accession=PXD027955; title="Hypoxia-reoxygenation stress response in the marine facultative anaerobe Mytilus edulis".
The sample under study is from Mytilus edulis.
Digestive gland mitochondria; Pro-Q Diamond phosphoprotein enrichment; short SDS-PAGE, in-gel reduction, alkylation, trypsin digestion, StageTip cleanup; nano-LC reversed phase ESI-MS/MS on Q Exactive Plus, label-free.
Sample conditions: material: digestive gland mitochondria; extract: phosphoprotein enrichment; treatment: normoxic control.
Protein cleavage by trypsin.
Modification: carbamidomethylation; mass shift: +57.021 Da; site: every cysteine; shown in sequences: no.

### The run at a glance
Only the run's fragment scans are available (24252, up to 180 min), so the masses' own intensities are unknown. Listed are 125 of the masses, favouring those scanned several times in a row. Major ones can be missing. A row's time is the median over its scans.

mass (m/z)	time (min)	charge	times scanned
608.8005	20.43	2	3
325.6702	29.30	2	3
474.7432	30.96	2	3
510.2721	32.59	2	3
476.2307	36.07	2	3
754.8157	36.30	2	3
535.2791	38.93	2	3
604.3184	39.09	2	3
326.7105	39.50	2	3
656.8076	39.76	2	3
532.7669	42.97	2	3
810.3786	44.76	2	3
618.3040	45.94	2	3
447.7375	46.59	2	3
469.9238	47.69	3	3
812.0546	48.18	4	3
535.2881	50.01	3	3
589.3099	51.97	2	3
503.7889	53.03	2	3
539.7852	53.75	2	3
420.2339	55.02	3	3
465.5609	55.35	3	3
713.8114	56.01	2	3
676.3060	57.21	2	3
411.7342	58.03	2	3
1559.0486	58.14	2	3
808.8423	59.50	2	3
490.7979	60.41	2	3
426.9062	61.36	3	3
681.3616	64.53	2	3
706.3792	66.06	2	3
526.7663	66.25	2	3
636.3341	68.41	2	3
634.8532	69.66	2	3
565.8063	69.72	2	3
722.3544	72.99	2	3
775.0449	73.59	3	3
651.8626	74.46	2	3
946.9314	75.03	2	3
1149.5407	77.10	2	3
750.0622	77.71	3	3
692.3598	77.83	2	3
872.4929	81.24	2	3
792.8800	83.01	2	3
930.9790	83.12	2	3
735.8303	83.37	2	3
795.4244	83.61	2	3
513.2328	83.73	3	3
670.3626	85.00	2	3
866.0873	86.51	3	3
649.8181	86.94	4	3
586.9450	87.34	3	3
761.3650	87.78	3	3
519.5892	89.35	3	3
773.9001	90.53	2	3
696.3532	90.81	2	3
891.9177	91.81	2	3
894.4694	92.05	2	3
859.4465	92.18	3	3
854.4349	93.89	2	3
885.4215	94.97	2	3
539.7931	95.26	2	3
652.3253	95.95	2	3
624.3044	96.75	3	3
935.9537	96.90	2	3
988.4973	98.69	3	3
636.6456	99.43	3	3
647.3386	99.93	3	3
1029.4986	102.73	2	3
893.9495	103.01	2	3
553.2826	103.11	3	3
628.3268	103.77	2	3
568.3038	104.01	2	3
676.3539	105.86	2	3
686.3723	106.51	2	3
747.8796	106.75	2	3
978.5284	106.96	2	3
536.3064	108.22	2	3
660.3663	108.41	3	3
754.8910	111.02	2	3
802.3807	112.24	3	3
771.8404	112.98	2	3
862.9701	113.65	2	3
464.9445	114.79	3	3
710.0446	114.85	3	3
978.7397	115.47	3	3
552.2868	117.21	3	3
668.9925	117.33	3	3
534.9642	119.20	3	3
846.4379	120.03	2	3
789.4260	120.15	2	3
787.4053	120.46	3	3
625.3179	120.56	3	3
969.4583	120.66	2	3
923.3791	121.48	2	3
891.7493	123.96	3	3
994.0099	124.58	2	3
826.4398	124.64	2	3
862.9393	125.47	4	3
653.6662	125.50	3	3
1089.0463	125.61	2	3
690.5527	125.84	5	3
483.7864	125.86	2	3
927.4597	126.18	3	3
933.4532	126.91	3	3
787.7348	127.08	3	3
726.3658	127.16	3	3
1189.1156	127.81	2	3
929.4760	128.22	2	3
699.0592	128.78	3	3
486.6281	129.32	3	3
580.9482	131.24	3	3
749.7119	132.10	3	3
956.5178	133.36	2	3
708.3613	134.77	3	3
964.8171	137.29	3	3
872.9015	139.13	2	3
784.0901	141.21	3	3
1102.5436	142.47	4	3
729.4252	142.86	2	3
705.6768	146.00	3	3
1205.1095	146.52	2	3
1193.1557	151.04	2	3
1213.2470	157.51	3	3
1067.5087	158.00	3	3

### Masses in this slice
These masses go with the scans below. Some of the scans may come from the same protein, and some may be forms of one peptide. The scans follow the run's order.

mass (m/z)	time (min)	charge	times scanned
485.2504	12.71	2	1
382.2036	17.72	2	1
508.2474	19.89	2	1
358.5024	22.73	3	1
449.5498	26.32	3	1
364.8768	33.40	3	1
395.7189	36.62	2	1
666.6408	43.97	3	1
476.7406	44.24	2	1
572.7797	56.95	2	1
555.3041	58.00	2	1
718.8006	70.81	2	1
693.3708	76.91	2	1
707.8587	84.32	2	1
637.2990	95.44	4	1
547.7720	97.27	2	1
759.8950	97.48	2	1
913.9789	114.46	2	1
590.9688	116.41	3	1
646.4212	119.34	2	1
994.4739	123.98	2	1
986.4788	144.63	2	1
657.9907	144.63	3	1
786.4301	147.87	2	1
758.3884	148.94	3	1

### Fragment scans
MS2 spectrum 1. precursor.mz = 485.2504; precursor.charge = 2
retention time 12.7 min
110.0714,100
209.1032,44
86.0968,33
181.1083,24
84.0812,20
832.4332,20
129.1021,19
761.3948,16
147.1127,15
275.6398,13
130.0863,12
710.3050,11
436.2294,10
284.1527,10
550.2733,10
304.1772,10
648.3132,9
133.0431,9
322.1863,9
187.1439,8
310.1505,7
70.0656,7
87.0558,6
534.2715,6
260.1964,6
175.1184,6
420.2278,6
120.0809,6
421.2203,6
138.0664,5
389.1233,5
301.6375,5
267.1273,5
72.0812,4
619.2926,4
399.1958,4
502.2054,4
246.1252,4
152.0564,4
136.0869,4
Explained peaks:
84.0812  imm(K-NH3)
86.0968  imm(L/I)
110.0714  imm(H)
120.0809  imm(F)
129.1021  y1-H2O
130.0863  y1-NH3
147.1127  y1
187.1439  a2
399.1958  y3
Putative peptide: LTFAHHDK at M+1
Est. probability: 20%
Other possibilities: HDQSELLK, 5%; another sequence or form, 75%
Protein: E2.7.3.3 (MEDL_52161, A0A8S3U7C5), if the peptide is right

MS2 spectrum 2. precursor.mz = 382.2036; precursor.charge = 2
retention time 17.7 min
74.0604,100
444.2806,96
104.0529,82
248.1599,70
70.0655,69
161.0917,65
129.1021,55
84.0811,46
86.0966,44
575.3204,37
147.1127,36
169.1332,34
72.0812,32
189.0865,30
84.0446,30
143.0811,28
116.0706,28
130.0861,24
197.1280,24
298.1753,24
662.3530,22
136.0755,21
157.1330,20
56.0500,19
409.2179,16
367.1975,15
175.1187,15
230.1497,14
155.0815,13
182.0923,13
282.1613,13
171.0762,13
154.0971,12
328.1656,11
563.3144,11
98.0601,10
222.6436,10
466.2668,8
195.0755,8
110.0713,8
Explained peaks:
70.0655  imm(P)
72.0812  imm(V)
74.0604  a1
84.0811  imm(K-NH3)
104.0529  imm(M)
129.1021  y1-H2O
130.0861  y1-NH3
147.1127  y1
161.0917  a2
169.1332  internal PV-CO
171.0762  b2-H2O
189.0865  b2
197.1280  internal PV
222.6436  y4++
230.1497  y2-H2O
248.1599  y2
298.1753  internal PVT
328.1656  internal MPV
444.2806  y4
575.3204  y5
662.3530  y6
Putative peptide: TSMPVTK
Est. probability: 99%
Protein: ACAD10 (MEDL_20494, A0A8S3RDD0)

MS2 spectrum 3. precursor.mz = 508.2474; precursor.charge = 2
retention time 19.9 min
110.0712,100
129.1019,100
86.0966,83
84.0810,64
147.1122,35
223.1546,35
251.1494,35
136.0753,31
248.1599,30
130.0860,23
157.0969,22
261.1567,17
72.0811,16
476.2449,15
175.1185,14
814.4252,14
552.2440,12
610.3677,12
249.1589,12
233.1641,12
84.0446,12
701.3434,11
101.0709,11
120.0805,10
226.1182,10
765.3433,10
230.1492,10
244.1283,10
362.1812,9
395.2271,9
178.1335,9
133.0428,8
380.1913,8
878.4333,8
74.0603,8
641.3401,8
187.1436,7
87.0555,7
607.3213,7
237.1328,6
Explained peaks:
84.0446  imm(E-H2O)
84.0810  imm(K-NH3)
86.0966  imm(L/I)
87.0555  imm(N)
110.0712  imm(H)
129.1019  y1-H2O
130.0860  y1-NH3
147.1122  y1
223.1546  a2
244.1283  y2-H2O
251.1494  b2
362.1812  b3-H2O
380.1913  b3
476.2449  precursor-CH4SO++
607.3213  b5
701.3434  y6-CH4SO
765.3433  y6
814.4252  y7-CH4SO
878.4333  y7
Putative peptide: HLEINM(+15.99)DK
Est. probability: 99%
Protein: ACAD10 (MEDL_20494, A0A8S3RDD0)

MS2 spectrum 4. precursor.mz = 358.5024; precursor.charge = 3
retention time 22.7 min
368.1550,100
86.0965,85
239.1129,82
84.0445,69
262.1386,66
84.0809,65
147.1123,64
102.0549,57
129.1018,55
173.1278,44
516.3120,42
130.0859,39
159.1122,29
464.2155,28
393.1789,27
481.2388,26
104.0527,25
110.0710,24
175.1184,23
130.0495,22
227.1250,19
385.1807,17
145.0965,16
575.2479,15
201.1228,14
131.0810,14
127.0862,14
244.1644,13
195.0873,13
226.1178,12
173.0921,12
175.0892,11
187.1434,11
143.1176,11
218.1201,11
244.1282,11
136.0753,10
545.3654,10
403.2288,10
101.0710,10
Explained peaks:
84.0445  imm(E-H2O)
84.0809  imm(K-NH3)
86.0965  imm(L/I)
102.0549  imm(E)
104.0527  imm(M)
110.0710  imm(H)
129.1018  y1-H2O
130.0859  y1-NH3
147.1123  y1
239.1129  b2
244.1282  y2-H2O
262.1386  y2
368.1550  b3
393.1789  y3
464.2155  y4
481.2388  b4
575.2479  y5-H2O
Putative peptide: THEIEAMDK
Est. probability: 99%
Protein: ACAD10 (MEDL_20494, A0A8S3RDD0)

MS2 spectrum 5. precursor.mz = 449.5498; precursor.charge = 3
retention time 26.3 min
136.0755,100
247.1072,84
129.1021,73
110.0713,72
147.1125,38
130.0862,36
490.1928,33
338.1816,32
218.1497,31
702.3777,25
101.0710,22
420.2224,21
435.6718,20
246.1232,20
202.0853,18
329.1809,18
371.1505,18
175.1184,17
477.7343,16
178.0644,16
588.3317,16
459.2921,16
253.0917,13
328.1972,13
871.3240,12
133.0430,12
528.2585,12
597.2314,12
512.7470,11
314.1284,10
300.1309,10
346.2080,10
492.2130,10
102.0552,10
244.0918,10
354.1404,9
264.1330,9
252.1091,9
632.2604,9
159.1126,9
Explained peaks:
101.0710  a1
102.0552  imm(E)
110.0713  imm(H)
129.1021  y1-H2O
130.0862  y1-NH3
136.0755  imm(Y)
147.1125  y1
218.1497  y2
244.0918  internal NE
252.1091  internal HN
253.0917  internal DH
264.1330  a2
314.1284  b5-H2O++
328.1972  y3-H2O
329.1809  y3-NH3
346.2080  y3
354.1404  internal TDH
371.1505  b6-H2O++
420.2224  y7++
435.6718  b7-H2O++
459.2921  y4
477.7343  y8++
490.1928  b4-H2O
492.2130  b8-H2O++
528.2585  y9++
588.3317  y5
702.3777  y6
871.3240  b7-NH3
Putative peptide: QYTDHNELQAK
Est. probability: 99%
Protein: Uncharacterized protein (MEDL_15367, A0A8S3QVE1)

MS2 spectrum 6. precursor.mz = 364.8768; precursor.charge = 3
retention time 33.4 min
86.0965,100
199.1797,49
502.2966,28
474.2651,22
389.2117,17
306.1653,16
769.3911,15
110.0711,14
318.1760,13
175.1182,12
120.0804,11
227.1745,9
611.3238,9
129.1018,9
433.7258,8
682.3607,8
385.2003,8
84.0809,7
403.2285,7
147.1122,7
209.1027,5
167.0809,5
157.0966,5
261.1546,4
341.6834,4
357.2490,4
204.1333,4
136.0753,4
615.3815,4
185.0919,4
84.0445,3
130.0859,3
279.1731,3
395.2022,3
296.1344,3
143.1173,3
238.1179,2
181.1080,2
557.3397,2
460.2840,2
Explained peaks:
84.0445  imm(E-H2O)
86.0965  imm(L/I)
110.0711  imm(H)
157.0966  internal PS-CO
167.0809  internal PS-H2O
175.1182  y1
181.1080  internal AH-CO
185.0919  internal PS
199.1797  a2
209.1027  internal AH
227.1745  b2
296.1344  internal SAH
306.1653  y5++
341.6834  y6++
385.2003  y7++
403.2285  y3
433.7258  y8++
474.2651  y4
611.3238  y5
682.3607  y6
769.3911  y7
Putative peptide: LLPSAHAVER
Est. probability: 99%
Protein: ACAD10 (MEDL_20494, A0A8S3RDD0)

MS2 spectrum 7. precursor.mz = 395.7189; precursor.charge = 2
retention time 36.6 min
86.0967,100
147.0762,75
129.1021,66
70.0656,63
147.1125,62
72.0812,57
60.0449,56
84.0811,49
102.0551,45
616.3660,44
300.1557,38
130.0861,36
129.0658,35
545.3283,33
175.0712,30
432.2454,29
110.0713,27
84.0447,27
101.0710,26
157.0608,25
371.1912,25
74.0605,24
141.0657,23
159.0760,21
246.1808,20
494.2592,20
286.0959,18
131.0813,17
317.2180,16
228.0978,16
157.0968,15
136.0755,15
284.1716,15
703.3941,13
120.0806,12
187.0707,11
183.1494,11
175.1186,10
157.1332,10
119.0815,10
Explained peaks:
60.0449  a1
72.0812  imm(V)
84.0811  imm(K-NH3)
86.0967  imm(L/I)
129.1021  y1-H2O
130.0861  y1-NH3
131.0813  internal SA-CO
141.0657  internal SA-H2O
147.0762  a2
147.1125  y1
157.0608  b2-H2O
159.0760  internal SA
175.0712  b2
187.0707  internal DA
228.0978  b3-H2O
246.1808  y2
300.1557  internal ALD
317.2180  y3
371.1912  internal ALDA
432.2454  y4
545.3283  y5
616.3660  y6
703.3941  y7
Putative peptide: SSALDAVK
Est. probability: 99%
Protein: Band 7 domain-containing protein (MEDL_66011, A0A8S3VLI8)

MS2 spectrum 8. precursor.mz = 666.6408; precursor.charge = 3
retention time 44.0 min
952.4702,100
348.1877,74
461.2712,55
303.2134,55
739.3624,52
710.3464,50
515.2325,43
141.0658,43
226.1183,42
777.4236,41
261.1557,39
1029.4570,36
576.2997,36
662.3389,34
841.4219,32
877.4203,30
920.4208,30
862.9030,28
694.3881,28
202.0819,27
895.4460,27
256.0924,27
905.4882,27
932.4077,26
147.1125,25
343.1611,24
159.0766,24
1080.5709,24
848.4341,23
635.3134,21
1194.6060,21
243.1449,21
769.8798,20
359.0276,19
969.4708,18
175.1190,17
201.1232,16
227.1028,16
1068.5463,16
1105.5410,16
Explained peaks:
141.0658  b2-H2O
147.1125  y1
159.0766  b2
201.1232  internal IS
202.0819  internal SN
243.1449  y2-H2O
256.0924  b3-H2O
261.1557  y2
348.1877  y3
461.2712  y4
576.2997  y5
662.3389  y12++
739.3624  y6
769.8798  y14++
862.9030  y16++
895.4460  y8
920.4208  y17++
952.4702  y9
1080.5709  y10
1194.6060  y11
Putative peptide: GTDGENTENKGGVYDISNK
Est. probability: 99%
Protein: E2.7.3.3 (MEDL_52161, A0A8S3U7C5)

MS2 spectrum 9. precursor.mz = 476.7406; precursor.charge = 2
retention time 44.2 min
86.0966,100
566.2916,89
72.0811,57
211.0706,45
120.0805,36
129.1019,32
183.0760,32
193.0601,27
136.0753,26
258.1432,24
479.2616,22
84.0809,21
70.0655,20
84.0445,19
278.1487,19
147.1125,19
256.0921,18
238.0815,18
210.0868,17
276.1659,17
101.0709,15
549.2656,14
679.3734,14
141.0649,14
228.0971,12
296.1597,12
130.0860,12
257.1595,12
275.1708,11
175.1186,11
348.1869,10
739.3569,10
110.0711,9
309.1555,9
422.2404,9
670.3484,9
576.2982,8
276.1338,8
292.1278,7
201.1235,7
Compared with scan 8, this peptide measures about 1045.43 Da lighter. Shared peaks include that scan's y1, y3, y5 and y6.
Explained peaks:
72.0811  imm(V)
84.0809  imm(K-NH3)
86.0966  imm(L/I)
129.1019  y1-H2O
130.0860  y1-NH3
136.0753  imm(Y)
147.1125  y1
348.1869  y3
576.2982  y5
739.3569  y6
Putative peptide: GGVYDISNK
Est. probability: 98%
Protein: E2.7.3.3 (MEDL_52161, A0A8S3U7C5)

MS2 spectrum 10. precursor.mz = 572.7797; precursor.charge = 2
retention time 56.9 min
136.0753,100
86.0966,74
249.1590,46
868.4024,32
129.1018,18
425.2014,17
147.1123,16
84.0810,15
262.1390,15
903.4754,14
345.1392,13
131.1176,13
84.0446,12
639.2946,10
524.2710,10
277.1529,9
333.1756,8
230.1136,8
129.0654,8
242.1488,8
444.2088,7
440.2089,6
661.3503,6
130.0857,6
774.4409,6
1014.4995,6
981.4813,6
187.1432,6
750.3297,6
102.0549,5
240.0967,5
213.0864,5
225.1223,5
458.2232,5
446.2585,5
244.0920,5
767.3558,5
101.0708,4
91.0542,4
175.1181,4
Explained peaks:
84.0446  imm(Q-NH3)
84.0810  imm(K-NH3)
86.0966  imm(L/I)
101.0708  imm(Q)
129.1018  y1-H2O
130.0857  y1-NH3
136.0753  imm(Y)
147.1123  y1
230.1136  internal TQ
244.0920  internal QD
249.1590  a2
262.1390  y2
277.1529  b2
345.1392  internal TQD
425.2014  y3
444.2088  internal TQDV
458.2232  internal LTQD
524.2710  y4
639.2946  y5
750.3297  y6-NH3
767.3558  y6
868.4024  y7
981.4813  y8
Putative peptide: YLTQDVYDK
Est. probability: 99%
Protein: E2.7.3.3 (MEDL_52161, A0A8S3U7C5)
Likely interfering peptide: LQELNTIADK (2+, m/z 572.81): b2 242.1488, y3 333.1756, y4 446.2585, y6 661.3503, y8 903.4754

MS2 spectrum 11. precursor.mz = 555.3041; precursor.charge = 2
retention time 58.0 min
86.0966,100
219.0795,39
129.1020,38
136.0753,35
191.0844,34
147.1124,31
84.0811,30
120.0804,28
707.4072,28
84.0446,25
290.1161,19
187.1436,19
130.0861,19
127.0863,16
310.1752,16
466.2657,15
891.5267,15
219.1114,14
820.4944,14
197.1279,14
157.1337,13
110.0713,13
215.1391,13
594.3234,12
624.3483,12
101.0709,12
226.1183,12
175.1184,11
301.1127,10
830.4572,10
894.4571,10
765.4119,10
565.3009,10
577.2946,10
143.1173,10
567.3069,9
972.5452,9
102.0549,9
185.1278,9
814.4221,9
Explained peaks:
84.0446  imm(Q-NH3)
84.0811  imm(K-NH3)
86.0966  imm(L/I)
101.0709  imm(Q)
129.1020  y1-H2O
130.0861  y1-NH3
136.0753  imm(Y)
147.1124  y1
157.1337  internal AI-CO
185.1278  internal AI
191.0844  a2
219.0795  b2
226.1183  b3-CH4SO
290.1161  b3
310.1752  y2
466.2657  y4
577.2946  y5-NH3
594.3234  y5
707.4072  y6
820.4944  y7
891.5267  y8
Putative peptide: M(+15.99)AAIIQGVYK
Est. probability: 99%
Protein: ACAD10 (MEDL_20494, A0A8S3RDD0)

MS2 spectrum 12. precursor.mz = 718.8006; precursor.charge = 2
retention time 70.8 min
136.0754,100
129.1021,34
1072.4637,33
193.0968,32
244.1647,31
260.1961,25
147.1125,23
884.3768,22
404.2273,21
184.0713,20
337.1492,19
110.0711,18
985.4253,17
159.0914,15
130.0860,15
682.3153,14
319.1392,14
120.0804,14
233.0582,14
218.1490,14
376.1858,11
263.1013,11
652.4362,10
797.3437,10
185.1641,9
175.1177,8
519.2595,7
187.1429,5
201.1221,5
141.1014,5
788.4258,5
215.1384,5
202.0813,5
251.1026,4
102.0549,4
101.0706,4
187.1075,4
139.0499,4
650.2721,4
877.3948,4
Explained peaks:
129.1021  y1-H2O
130.0860  y1-NH3
136.0754  imm(Y)
147.1125  y1
159.0914  imm(W)
184.0713  b3-H2O
201.1221  y2-NH3
202.0813  b3
218.1490  y2
251.1026  internal YS
404.2273  y3
519.2595  y4
682.3153  y5
797.3437  y6
884.3768  y7
985.4253  y8
1072.4637  y9
Putative peptide: GSGYSTSDYDWAK
Est. probability: 99%
Protein: SpeB (MEDL_32704, A0A8S3SEB4)

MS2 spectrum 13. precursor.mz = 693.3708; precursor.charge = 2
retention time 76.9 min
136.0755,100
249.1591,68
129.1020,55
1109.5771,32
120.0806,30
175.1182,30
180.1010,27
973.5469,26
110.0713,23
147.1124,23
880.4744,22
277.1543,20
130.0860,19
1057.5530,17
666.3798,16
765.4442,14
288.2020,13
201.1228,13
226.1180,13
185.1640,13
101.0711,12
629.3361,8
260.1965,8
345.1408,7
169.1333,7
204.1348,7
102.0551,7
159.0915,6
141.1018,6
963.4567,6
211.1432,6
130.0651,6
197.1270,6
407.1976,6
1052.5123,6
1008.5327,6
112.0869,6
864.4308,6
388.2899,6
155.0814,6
Relative to scan 10, this peptide measures about 241.18 Da heavier. Shared peaks include that scan's b2 and y1. Shifted by that mass: scan 10's y3 to 666.3798 (y5 here), y4 to 765.4442 (y6 here), y5 to 880.4744 (y7 here), y6 to 1008.5327 (y8 here), y7 to 1109.5771 (y9 here).
Explained peaks:
101.0711  imm(Q)
129.1020  y1-H2O
130.0860  y1-NH3
136.0755  imm(Y)
147.1124  y1
249.1591  a2
260.1965  y2
277.1543  b2
345.1408  internal TQD
388.2899  y3
666.3798  y5
765.4442  y6
880.4744  y7
1008.5327  y8
1109.5771  y9
Putative peptide: YLTQDVYDKLK
Est. probability: 99%
Protein: E2.7.3.3 (MEDL_52161, A0A8S3U7C5)

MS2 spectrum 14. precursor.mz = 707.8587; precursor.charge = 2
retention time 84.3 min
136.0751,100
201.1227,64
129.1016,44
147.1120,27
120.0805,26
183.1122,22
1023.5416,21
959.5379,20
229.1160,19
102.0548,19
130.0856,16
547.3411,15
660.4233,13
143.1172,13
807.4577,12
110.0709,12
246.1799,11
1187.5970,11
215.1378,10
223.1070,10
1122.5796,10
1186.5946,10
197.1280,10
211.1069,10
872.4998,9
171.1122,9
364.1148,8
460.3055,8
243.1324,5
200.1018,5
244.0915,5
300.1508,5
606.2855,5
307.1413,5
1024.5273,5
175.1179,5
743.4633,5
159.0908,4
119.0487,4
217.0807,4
Explained peaks:
102.0548  a1
129.1016  y1-H2O
130.0856  y1-NH3
136.0751  imm(Y)
147.1120  y1
197.1280  internal TL-H2O
201.1227  a2
211.1069  b2-H2O
215.1378  internal TL
217.0807  internal SE
229.1160  b2
246.1799  y2
364.1148  internal SEM(+15.99)
460.3055  y4
547.3411  y5
660.4233  y6
743.4633  y7-CH4SO
807.4577  y7
872.4998  y8-CH4SO
959.5379  y9-CH4SO
1023.5416  y9
1186.5946  y10
1187.5970  y10 M+1
Putative peptide: EVYSEM(+15.99)ISTLVK
Est. probability: 99%
Protein: ACAD10 (MEDL_20494, A0A8S3RDD0)

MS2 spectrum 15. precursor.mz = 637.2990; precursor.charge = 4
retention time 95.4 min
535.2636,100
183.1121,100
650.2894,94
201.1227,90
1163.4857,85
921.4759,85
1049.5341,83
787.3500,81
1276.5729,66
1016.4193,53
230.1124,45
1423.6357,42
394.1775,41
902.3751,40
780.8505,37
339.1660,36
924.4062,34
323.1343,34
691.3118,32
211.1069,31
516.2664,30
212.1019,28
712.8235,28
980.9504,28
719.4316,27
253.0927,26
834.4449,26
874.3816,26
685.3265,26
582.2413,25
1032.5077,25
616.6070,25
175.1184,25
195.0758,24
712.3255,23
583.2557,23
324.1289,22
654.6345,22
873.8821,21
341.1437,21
Explained peaks:
175.1184  y1
201.1227  a2
211.1069  b2-H2O
212.1019  internal QT-H2O
230.1124  internal QT
253.0927  internal DH
324.1289  internal ADH
339.1660  b3-H2O
394.1775  y6++
535.2636  y4
582.2413  y9++
616.6070  y15+++
650.2894  y5
712.3255  y11++
712.8235  y11++ M+1
780.8505  y12++
787.3500  y6
873.8821  y14++
874.3816  y14++ M+1
902.3751  y7
924.4062  y15++
980.9504  y16++
1016.4193  y8
1163.4857  y9
1276.5729  y10
1423.6357  y11
Putative peptide: EVQTQLTADHFLFNDHDSCLR
Est. probability: 99%
Protein: E2.7.3.3 (MEDL_52161, A0A8S3U7C5)

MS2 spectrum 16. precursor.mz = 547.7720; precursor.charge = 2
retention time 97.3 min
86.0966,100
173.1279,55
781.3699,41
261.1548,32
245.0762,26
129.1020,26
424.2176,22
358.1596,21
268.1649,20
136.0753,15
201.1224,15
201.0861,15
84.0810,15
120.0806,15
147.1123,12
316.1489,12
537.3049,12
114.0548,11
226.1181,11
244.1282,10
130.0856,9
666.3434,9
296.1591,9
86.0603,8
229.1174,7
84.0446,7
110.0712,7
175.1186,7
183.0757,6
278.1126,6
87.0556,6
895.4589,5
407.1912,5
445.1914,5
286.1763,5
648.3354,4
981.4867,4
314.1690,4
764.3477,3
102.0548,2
Explained peaks:
84.0446  imm(E-H2O)
84.0810  imm(K-NH3)
86.0603  a1
86.0966  imm(L/I)
87.0556  imm(N)
102.0548  imm(E)
114.0548  b1
129.1020  y1-H2O
130.0856  y1-NH3
136.0753  imm(Y)
147.1123  y1
173.1279  internal SL-CO
183.0757  b2-H2O
201.0861  b2
201.1224  internal SL
229.1174  internal LD
244.1282  y2-NH3
245.0762  internal DE
261.1548  y2
278.1126  internal YN
286.1763  a3
296.1591  b3-H2O
314.1690  b3
316.1489  internal SLD
358.1596  internal LDE
407.1912  y3-NH3
424.2176  y3
445.1914  internal SLDE
537.3049  y4
648.3354  y5-H2O
666.3434  y5
764.3477  y6-NH3
781.3699  y6
981.4867  y8
Putative peptide: (+42.01)-ASLDELYNK
Est. probability: 99%
Protein: E2.7.3.3 (MEDL_52161, A0A8S3U7C5)

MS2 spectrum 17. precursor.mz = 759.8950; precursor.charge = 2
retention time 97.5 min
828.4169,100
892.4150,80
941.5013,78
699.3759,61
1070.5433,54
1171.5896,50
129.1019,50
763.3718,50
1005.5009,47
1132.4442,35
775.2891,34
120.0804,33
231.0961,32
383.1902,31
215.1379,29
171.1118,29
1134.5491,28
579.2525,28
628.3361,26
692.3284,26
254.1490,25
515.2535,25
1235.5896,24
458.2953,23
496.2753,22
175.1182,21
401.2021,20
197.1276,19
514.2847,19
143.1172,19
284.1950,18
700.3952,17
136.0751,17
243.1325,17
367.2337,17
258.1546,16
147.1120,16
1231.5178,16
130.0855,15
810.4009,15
Explained peaks:
143.1172  a2
171.1118  b2
175.1182  y1
258.1546  y2-CH4SO
284.1950  b3
367.2337  b4-H2O
401.2021  internal GLTE
496.2753  b5-H2O
514.2847  b5
515.2535  y4-CH4SO
579.2525  y4
628.3361  y5-CH4SO
692.3284  y5
699.3759  y6-CH4SO
763.3718  y6
828.4169  y7-CH4SO
892.4150  y7
941.5013  y8-CH4SO
1005.5009  y8
1070.5433  y9-CH4SO
1134.5491  y9
1171.5896  y10-CH4SO
1235.5896  y10
Putative peptide: LGLTEIEAIQEM(+15.99)R
Est. probability: 99%
Protein: E2.7.3.3 (MEDL_52161, A0A8S3U7C5)

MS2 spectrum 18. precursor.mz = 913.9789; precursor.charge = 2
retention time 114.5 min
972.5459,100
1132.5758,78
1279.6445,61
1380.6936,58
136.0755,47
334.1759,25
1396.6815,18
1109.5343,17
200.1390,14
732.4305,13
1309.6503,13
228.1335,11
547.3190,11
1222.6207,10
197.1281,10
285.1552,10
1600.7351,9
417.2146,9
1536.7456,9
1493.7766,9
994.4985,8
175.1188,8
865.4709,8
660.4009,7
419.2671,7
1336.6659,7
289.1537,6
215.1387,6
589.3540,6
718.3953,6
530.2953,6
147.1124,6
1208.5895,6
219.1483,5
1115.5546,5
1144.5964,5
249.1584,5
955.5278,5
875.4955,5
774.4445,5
Explained peaks:
136.0755  imm(Y)
175.1188  y1
197.1281  internal LT-H2O
200.1390  internal NL-CO
215.1387  internal LT
228.1335  internal NL
285.1552  internal NLG
334.1759  b3
530.2953  b5-H2O
547.3190  y5
660.4009  y6
774.4445  y7
875.4955  y8
955.5278  y9-NH3
972.5459  y9
1115.5546  y10-NH3
1132.5758  y10
1279.6445  y11
1380.6936  y12
1493.7766  y13
Putative peptide: LGYLTFCPTNLGTTLR
Est. probability: 99%
Protein: E2.7.3.3 (MEDL_52161, A0A8S3U7C5)

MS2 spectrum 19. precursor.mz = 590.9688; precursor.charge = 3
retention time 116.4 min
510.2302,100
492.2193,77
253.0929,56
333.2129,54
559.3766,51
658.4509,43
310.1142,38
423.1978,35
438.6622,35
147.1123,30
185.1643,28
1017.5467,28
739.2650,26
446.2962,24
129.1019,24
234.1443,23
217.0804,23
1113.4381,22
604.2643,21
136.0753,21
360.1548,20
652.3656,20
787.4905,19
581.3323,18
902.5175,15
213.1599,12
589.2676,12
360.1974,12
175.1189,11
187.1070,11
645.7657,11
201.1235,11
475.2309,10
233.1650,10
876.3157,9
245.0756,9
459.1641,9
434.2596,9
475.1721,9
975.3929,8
Explained peaks:
129.1019  y1-H2O
147.1123  y1
185.1643  internal VL-CO
187.1070  internal SV
201.1235  internal LS
213.1599  internal VL
217.0804  internal DE-CO
245.0756  internal DE
253.0929  b2
310.1142  b3
333.2129  y3
360.1548  internal PFD
423.1978  b4
446.2962  y4
492.2193  b5-H2O
510.2302  b5
559.3766  y5
589.2676  b6-H2O
658.4509  y6
787.4905  y7
902.5175  y8
1017.5467  y9
1113.4381  b10
Putative peptide: DHGLSPFDDEVLLSVK
Est. probability: 99%
Protein: Quinone oxidoreductase-like protein 2,Quinone oxidoreductase-like protein 2 homolog (MEDL_8700, A0A8S3QGF2)

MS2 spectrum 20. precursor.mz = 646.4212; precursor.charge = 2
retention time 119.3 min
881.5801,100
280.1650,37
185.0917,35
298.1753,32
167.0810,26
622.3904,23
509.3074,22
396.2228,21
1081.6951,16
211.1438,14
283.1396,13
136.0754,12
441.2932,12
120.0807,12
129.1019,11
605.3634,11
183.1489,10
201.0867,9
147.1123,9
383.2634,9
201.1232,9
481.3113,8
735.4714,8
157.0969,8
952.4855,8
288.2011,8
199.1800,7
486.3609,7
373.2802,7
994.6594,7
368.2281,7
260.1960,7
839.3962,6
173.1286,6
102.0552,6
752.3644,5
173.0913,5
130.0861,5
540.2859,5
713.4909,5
Explained peaks:
129.1019  y1-H2O
130.0861  y1-NH3
147.1123  y1
157.0969  internal PS-CO
167.0810  internal PS-H2O
173.1286  internal SI-CO
183.1489  a2
185.0917  internal PS
201.1232  internal SI
211.1438  b2
260.1960  y2
280.1650  b3-H2O
283.1396  internal PAN
298.1753  b3
373.2802  y3
396.2228  internal IPAN
441.2932  y8++
486.3609  y4
509.3074  internal PANLL
622.3904  internal PANLLL
713.4909  y6
881.5801  y8
994.6594  y9
1081.6951  y10
Putative peptide: IPSIPANLLLLK
Est. probability: 99%
Protein: Quinone oxidoreductase-like protein 2,Quinone oxidoreductase-like protein 2 homolog (MEDL_8700, A0A8S3QGF2)

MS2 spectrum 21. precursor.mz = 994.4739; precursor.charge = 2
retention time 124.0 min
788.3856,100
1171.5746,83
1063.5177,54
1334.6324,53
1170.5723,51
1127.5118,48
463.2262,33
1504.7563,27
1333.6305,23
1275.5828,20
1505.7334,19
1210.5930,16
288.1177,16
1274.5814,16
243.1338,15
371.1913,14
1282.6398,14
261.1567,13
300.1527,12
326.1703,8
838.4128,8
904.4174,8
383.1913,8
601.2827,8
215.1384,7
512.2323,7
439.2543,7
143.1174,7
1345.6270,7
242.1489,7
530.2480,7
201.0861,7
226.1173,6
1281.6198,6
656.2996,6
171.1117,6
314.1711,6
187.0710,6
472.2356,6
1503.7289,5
Explained peaks:
215.1384  a2
243.1338  b2
261.1567  y2
326.1703  b3-H2O
383.1913  b4-H2O
512.2323  b5-H2O
530.2480  b5
838.4128  y7-CH4SO
1063.5177  y9-CH4SO
1127.5118  y9
1210.5930  y10-CH4SO
1274.5814  y10
1275.5828  y10 M+1
1281.6198  y11-CH4SO
1345.6270  y11
Putative peptide: LETGELAFPQFM(+15.99)EAFNK
Est. probability: 90%
Protein: ACAD10 (MEDL_20494, A0A8S3RDD0)
Likely interfering peptide: GIAELGIYPAVDPLDSNSR (2+, m/z 994.01): b2 171.1117, b3 242.1489, b4 371.1913, y4 463.2262, y7 788.3856, y11 1170.5723, y12 1333.6305

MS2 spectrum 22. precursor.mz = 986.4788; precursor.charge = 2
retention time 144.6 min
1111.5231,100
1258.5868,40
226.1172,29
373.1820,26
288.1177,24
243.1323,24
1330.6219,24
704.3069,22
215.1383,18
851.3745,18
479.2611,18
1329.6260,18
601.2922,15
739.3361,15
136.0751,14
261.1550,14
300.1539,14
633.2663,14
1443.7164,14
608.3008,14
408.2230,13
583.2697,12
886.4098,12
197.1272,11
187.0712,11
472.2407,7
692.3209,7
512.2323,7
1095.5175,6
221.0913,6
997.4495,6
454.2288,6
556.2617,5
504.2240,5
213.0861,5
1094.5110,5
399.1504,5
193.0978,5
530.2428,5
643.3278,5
Compared with scan 21, this peptide measures about 15.99 Da lighter. Recurring here: that scan's b2, b5 and y2. Moved by the same mass: scan 21's y9 to 1111.5231, y10 to 1258.5868, y11 to 1329.6260.
Explained peaks:
187.0712  internal GE
215.1383  a2
226.1172  internal PQ
243.1323  b2
261.1550  y2
288.1177  internal ETG
300.1539  internal GEL
408.2230  y3
479.2611  y4
504.2240  internal PQFM
512.2323  b5-H2O
530.2428  b5
556.2617  y9++
608.3008  y5
633.2663  internal PQFME
643.3278  b6
704.3069  internal PQFMEA
739.3361  y6
886.4098  y7
997.4495  y8-NH3
1111.5231  y9
1258.5868  y10
1329.6260  y11
1330.6219  y11 M+1
Putative peptide: LETGELAFPQFMEAFNK
Est. probability: 98%
Protein: ACAD10 (MEDL_20494, A0A8S3RDD0)

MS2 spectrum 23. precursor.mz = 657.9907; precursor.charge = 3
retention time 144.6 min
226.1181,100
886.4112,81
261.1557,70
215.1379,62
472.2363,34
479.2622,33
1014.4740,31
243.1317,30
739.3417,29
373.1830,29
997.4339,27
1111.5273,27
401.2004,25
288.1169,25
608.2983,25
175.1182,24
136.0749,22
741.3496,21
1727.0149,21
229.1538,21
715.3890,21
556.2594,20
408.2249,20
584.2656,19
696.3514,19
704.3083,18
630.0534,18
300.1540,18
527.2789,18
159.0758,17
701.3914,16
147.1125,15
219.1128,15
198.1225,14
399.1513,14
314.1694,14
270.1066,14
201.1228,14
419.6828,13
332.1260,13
Same neutral mass as scan 22, in a different charge state and at about the same time. Shared peaks include scan 22's y2, y3, y4, y5, y6, y7, y9 and y9++.
Explained peaks:
147.1125  y1
159.0758  internal TG
198.1225  internal PQ-CO
215.1379  a2
219.1128  internal AF
226.1181  internal PQ
243.1317  b2
261.1557  y2
270.1066  internal ETG-H2O
288.1169  internal ETG
300.1540  internal GEL
314.1694  internal ELA
332.1260  internal MEA
401.2004  b4
408.2249  y3
479.2622  y4
556.2594  y9++
608.2983  y5
696.3514  b7-H2O
704.3083  internal PQFMEA
739.3417  y6
886.4112  y7
997.4339  y8-NH3
1014.4740  y8
1111.5273  y9
Putative peptide: LETGELAFPQFMEAFNK
Est. probability: 99%
Protein: ACAD10 (MEDL_20494, A0A8S3RDD0)

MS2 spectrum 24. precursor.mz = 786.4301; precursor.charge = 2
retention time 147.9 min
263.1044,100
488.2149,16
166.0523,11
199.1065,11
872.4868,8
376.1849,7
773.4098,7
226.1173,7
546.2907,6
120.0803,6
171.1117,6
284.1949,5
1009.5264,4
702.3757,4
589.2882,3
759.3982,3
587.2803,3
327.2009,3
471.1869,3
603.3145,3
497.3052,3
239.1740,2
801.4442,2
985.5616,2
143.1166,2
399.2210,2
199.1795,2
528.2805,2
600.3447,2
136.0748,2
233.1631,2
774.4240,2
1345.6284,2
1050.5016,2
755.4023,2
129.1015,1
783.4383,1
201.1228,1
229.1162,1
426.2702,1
Explained peaks:
120.0803  imm(F)
143.1166  a2
166.0523  y1
171.1117  b2
199.1065  y2-CH4SO
201.1228  internal DL-CO
226.1173  internal PQ
229.1162  internal DL
263.1044  y2
284.1949  b3
327.2009  internal LGGV
376.1849  internal IFD
471.1869  y4-NH3
488.2149  y4
528.2805  b5-H2O
546.2907  b5
587.2803  y5
755.4023  b8-H2O
773.4098  b8
872.4868  b9
985.5616  b10
1009.5264  y10-NH3
Putative peptide: AVIFDLGGVIVPQPM(+15.99)
Est. probability: 98%
Protein: ACAD10 (MEDL_20494, A0A8S3RDD0)

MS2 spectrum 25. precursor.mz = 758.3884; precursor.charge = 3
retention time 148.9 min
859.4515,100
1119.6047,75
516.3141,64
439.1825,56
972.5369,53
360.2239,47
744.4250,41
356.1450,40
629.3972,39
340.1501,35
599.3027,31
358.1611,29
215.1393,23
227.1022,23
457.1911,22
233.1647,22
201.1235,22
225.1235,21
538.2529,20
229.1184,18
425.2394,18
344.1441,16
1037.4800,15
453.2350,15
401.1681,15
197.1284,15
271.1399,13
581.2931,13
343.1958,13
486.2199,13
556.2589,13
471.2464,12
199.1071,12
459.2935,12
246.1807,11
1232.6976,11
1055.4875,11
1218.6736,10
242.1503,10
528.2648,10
Explained peaks:
199.1071  internal PE-CO
201.1235  internal TV
215.1393  a2
225.1235  b2-H2O
227.1022  internal PE
229.1184  internal LD
242.1503  internal LQ
246.1807  y2
271.1399  internal GVN
340.1501  b3-H2O
343.1958  y3-NH3
344.1441  internal LDD
356.1450  internal PEE
358.1611  b3
360.2239  y3
401.1681  internal DDLG
453.2350  b4-H2O
457.1911  internal PEET
459.2935  y4
471.2464  b4
516.3141  y5
556.2589  internal PEETV
581.2931  b5-H2O
599.3027  b5
629.3972  y6
744.4250  y7
859.4515  y8
972.5369  y9
1037.4800  b9-H2O
1055.4875  b9
1119.6047  y10
1218.6736  y11
Putative peptide: ELDLQPEETVFLDDLGVNVK
Est. probability: 99%
Protein: ACAD10 (MEDL_20494, A0A8S3RDD0)

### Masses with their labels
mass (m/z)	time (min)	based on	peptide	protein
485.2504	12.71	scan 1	LTFAHHDK at M+1 (only a guess)	E2.7.3.3 (A0A8S3U7C5), if the peptide is right
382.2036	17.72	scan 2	TSMPVTK	ACAD10 (A0A8S3RDD0)
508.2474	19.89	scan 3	HLEINM(+15.99)DK	ACAD10 (A0A8S3RDD0)
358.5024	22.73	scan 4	THEIEAMDK	ACAD10 (A0A8S3RDD0)
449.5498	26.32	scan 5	QYTDHNELQAK	Uncharacterized protein (A0A8S3QVE1)
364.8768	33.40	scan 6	LLPSAHAVER	ACAD10 (A0A8S3RDD0)
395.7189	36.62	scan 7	SSALDAVK	Band 7 domain-containing protein (A0A8S3VLI8)
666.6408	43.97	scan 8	GTDGENTENKGGVYDISNK	E2.7.3.3 (A0A8S3U7C5)
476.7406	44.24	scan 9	GGVYDISNK	E2.7.3.3 (A0A8S3U7C5)
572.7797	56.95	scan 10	YLTQDVYDK	E2.7.3.3 (A0A8S3U7C5)
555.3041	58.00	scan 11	M(+15.99)AAIIQGVYK	ACAD10 (A0A8S3RDD0)
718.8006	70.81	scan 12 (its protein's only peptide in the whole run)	GSGYSTSDYDWAK	SpeB (A0A8S3SEB4) (rests on one peptide)
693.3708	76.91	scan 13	YLTQDVYDKLK	E2.7.3.3 (A0A8S3U7C5)
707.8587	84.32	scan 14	EVYSEM(+15.99)ISTLVK	ACAD10 (A0A8S3RDD0)
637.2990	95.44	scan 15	EVQTQLTADHFLFNDHDSCLR	E2.7.3.3 (A0A8S3U7C5)
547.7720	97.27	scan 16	(+42.01)-ASLDELYNK	E2.7.3.3 (A0A8S3U7C5)
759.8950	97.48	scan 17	LGLTEIEAIQEM(+15.99)R	E2.7.3.3 (A0A8S3U7C5)
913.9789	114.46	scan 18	LGYLTFCPTNLGTTLR	E2.7.3.3 (A0A8S3U7C5)
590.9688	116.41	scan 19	DHGLSPFDDEVLLSVK	Quinone oxidoreductase-like protein 2,Quinone oxidoreductase-like protein 2 homolog (A0A8S3QGF2)
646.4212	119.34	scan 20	IPSIPANLLLLK	Quinone oxidoreductase-like protein 2,Quinone oxidoreductase-like protein 2 homolog (A0A8S3QGF2)
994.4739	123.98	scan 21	LETGELAFPQFM(+15.99)EAFNK	ACAD10 (A0A8S3RDD0)
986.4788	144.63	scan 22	LETGELAFPQFMEAFNK	ACAD10 (A0A8S3RDD0)
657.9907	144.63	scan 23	LETGELAFPQFMEAFNK	ACAD10 (A0A8S3RDD0)
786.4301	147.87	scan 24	AVIFDLGGVIVPQPM(+15.99)	ACAD10 (A0A8S3RDD0)
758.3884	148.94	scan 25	ELDLQPEETVFLDDLGVNVK	ACAD10 (A0A8S3RDD0)

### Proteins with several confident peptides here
- Scans 2, 3, 4, 6, 11, 14, 21, 22, 23, 24 and 25: 9 peptides of ACAD10 (MEDL_20494, A0A8S3RDD0). These scans cover residues 33-54, 87-103, 131-150, 194-201, 251-260, 318-329, 366-374 and 490-499 of its 555 residues.
- Scans 8, 9, 10, 13, 15, 16, 17 and 18: 8 peptides of E2.7.3.3 (MEDL_52161, A0A8S3U7C5). These scans cover residues 2-10, 23-33, 169-189, 258-273, 302-320 and 323-335 of its 352 residues. Scan 1 may belong here too.
- Scans 19 and 20: 2 peptides of Quinone oxidoreductase-like protein 2,Quinone oxidoreductase-like protein 2 homolog (MEDL_8700, A0A8S3QGF2). These scans cover residues 39-54 and 287-298 of its 374 residues.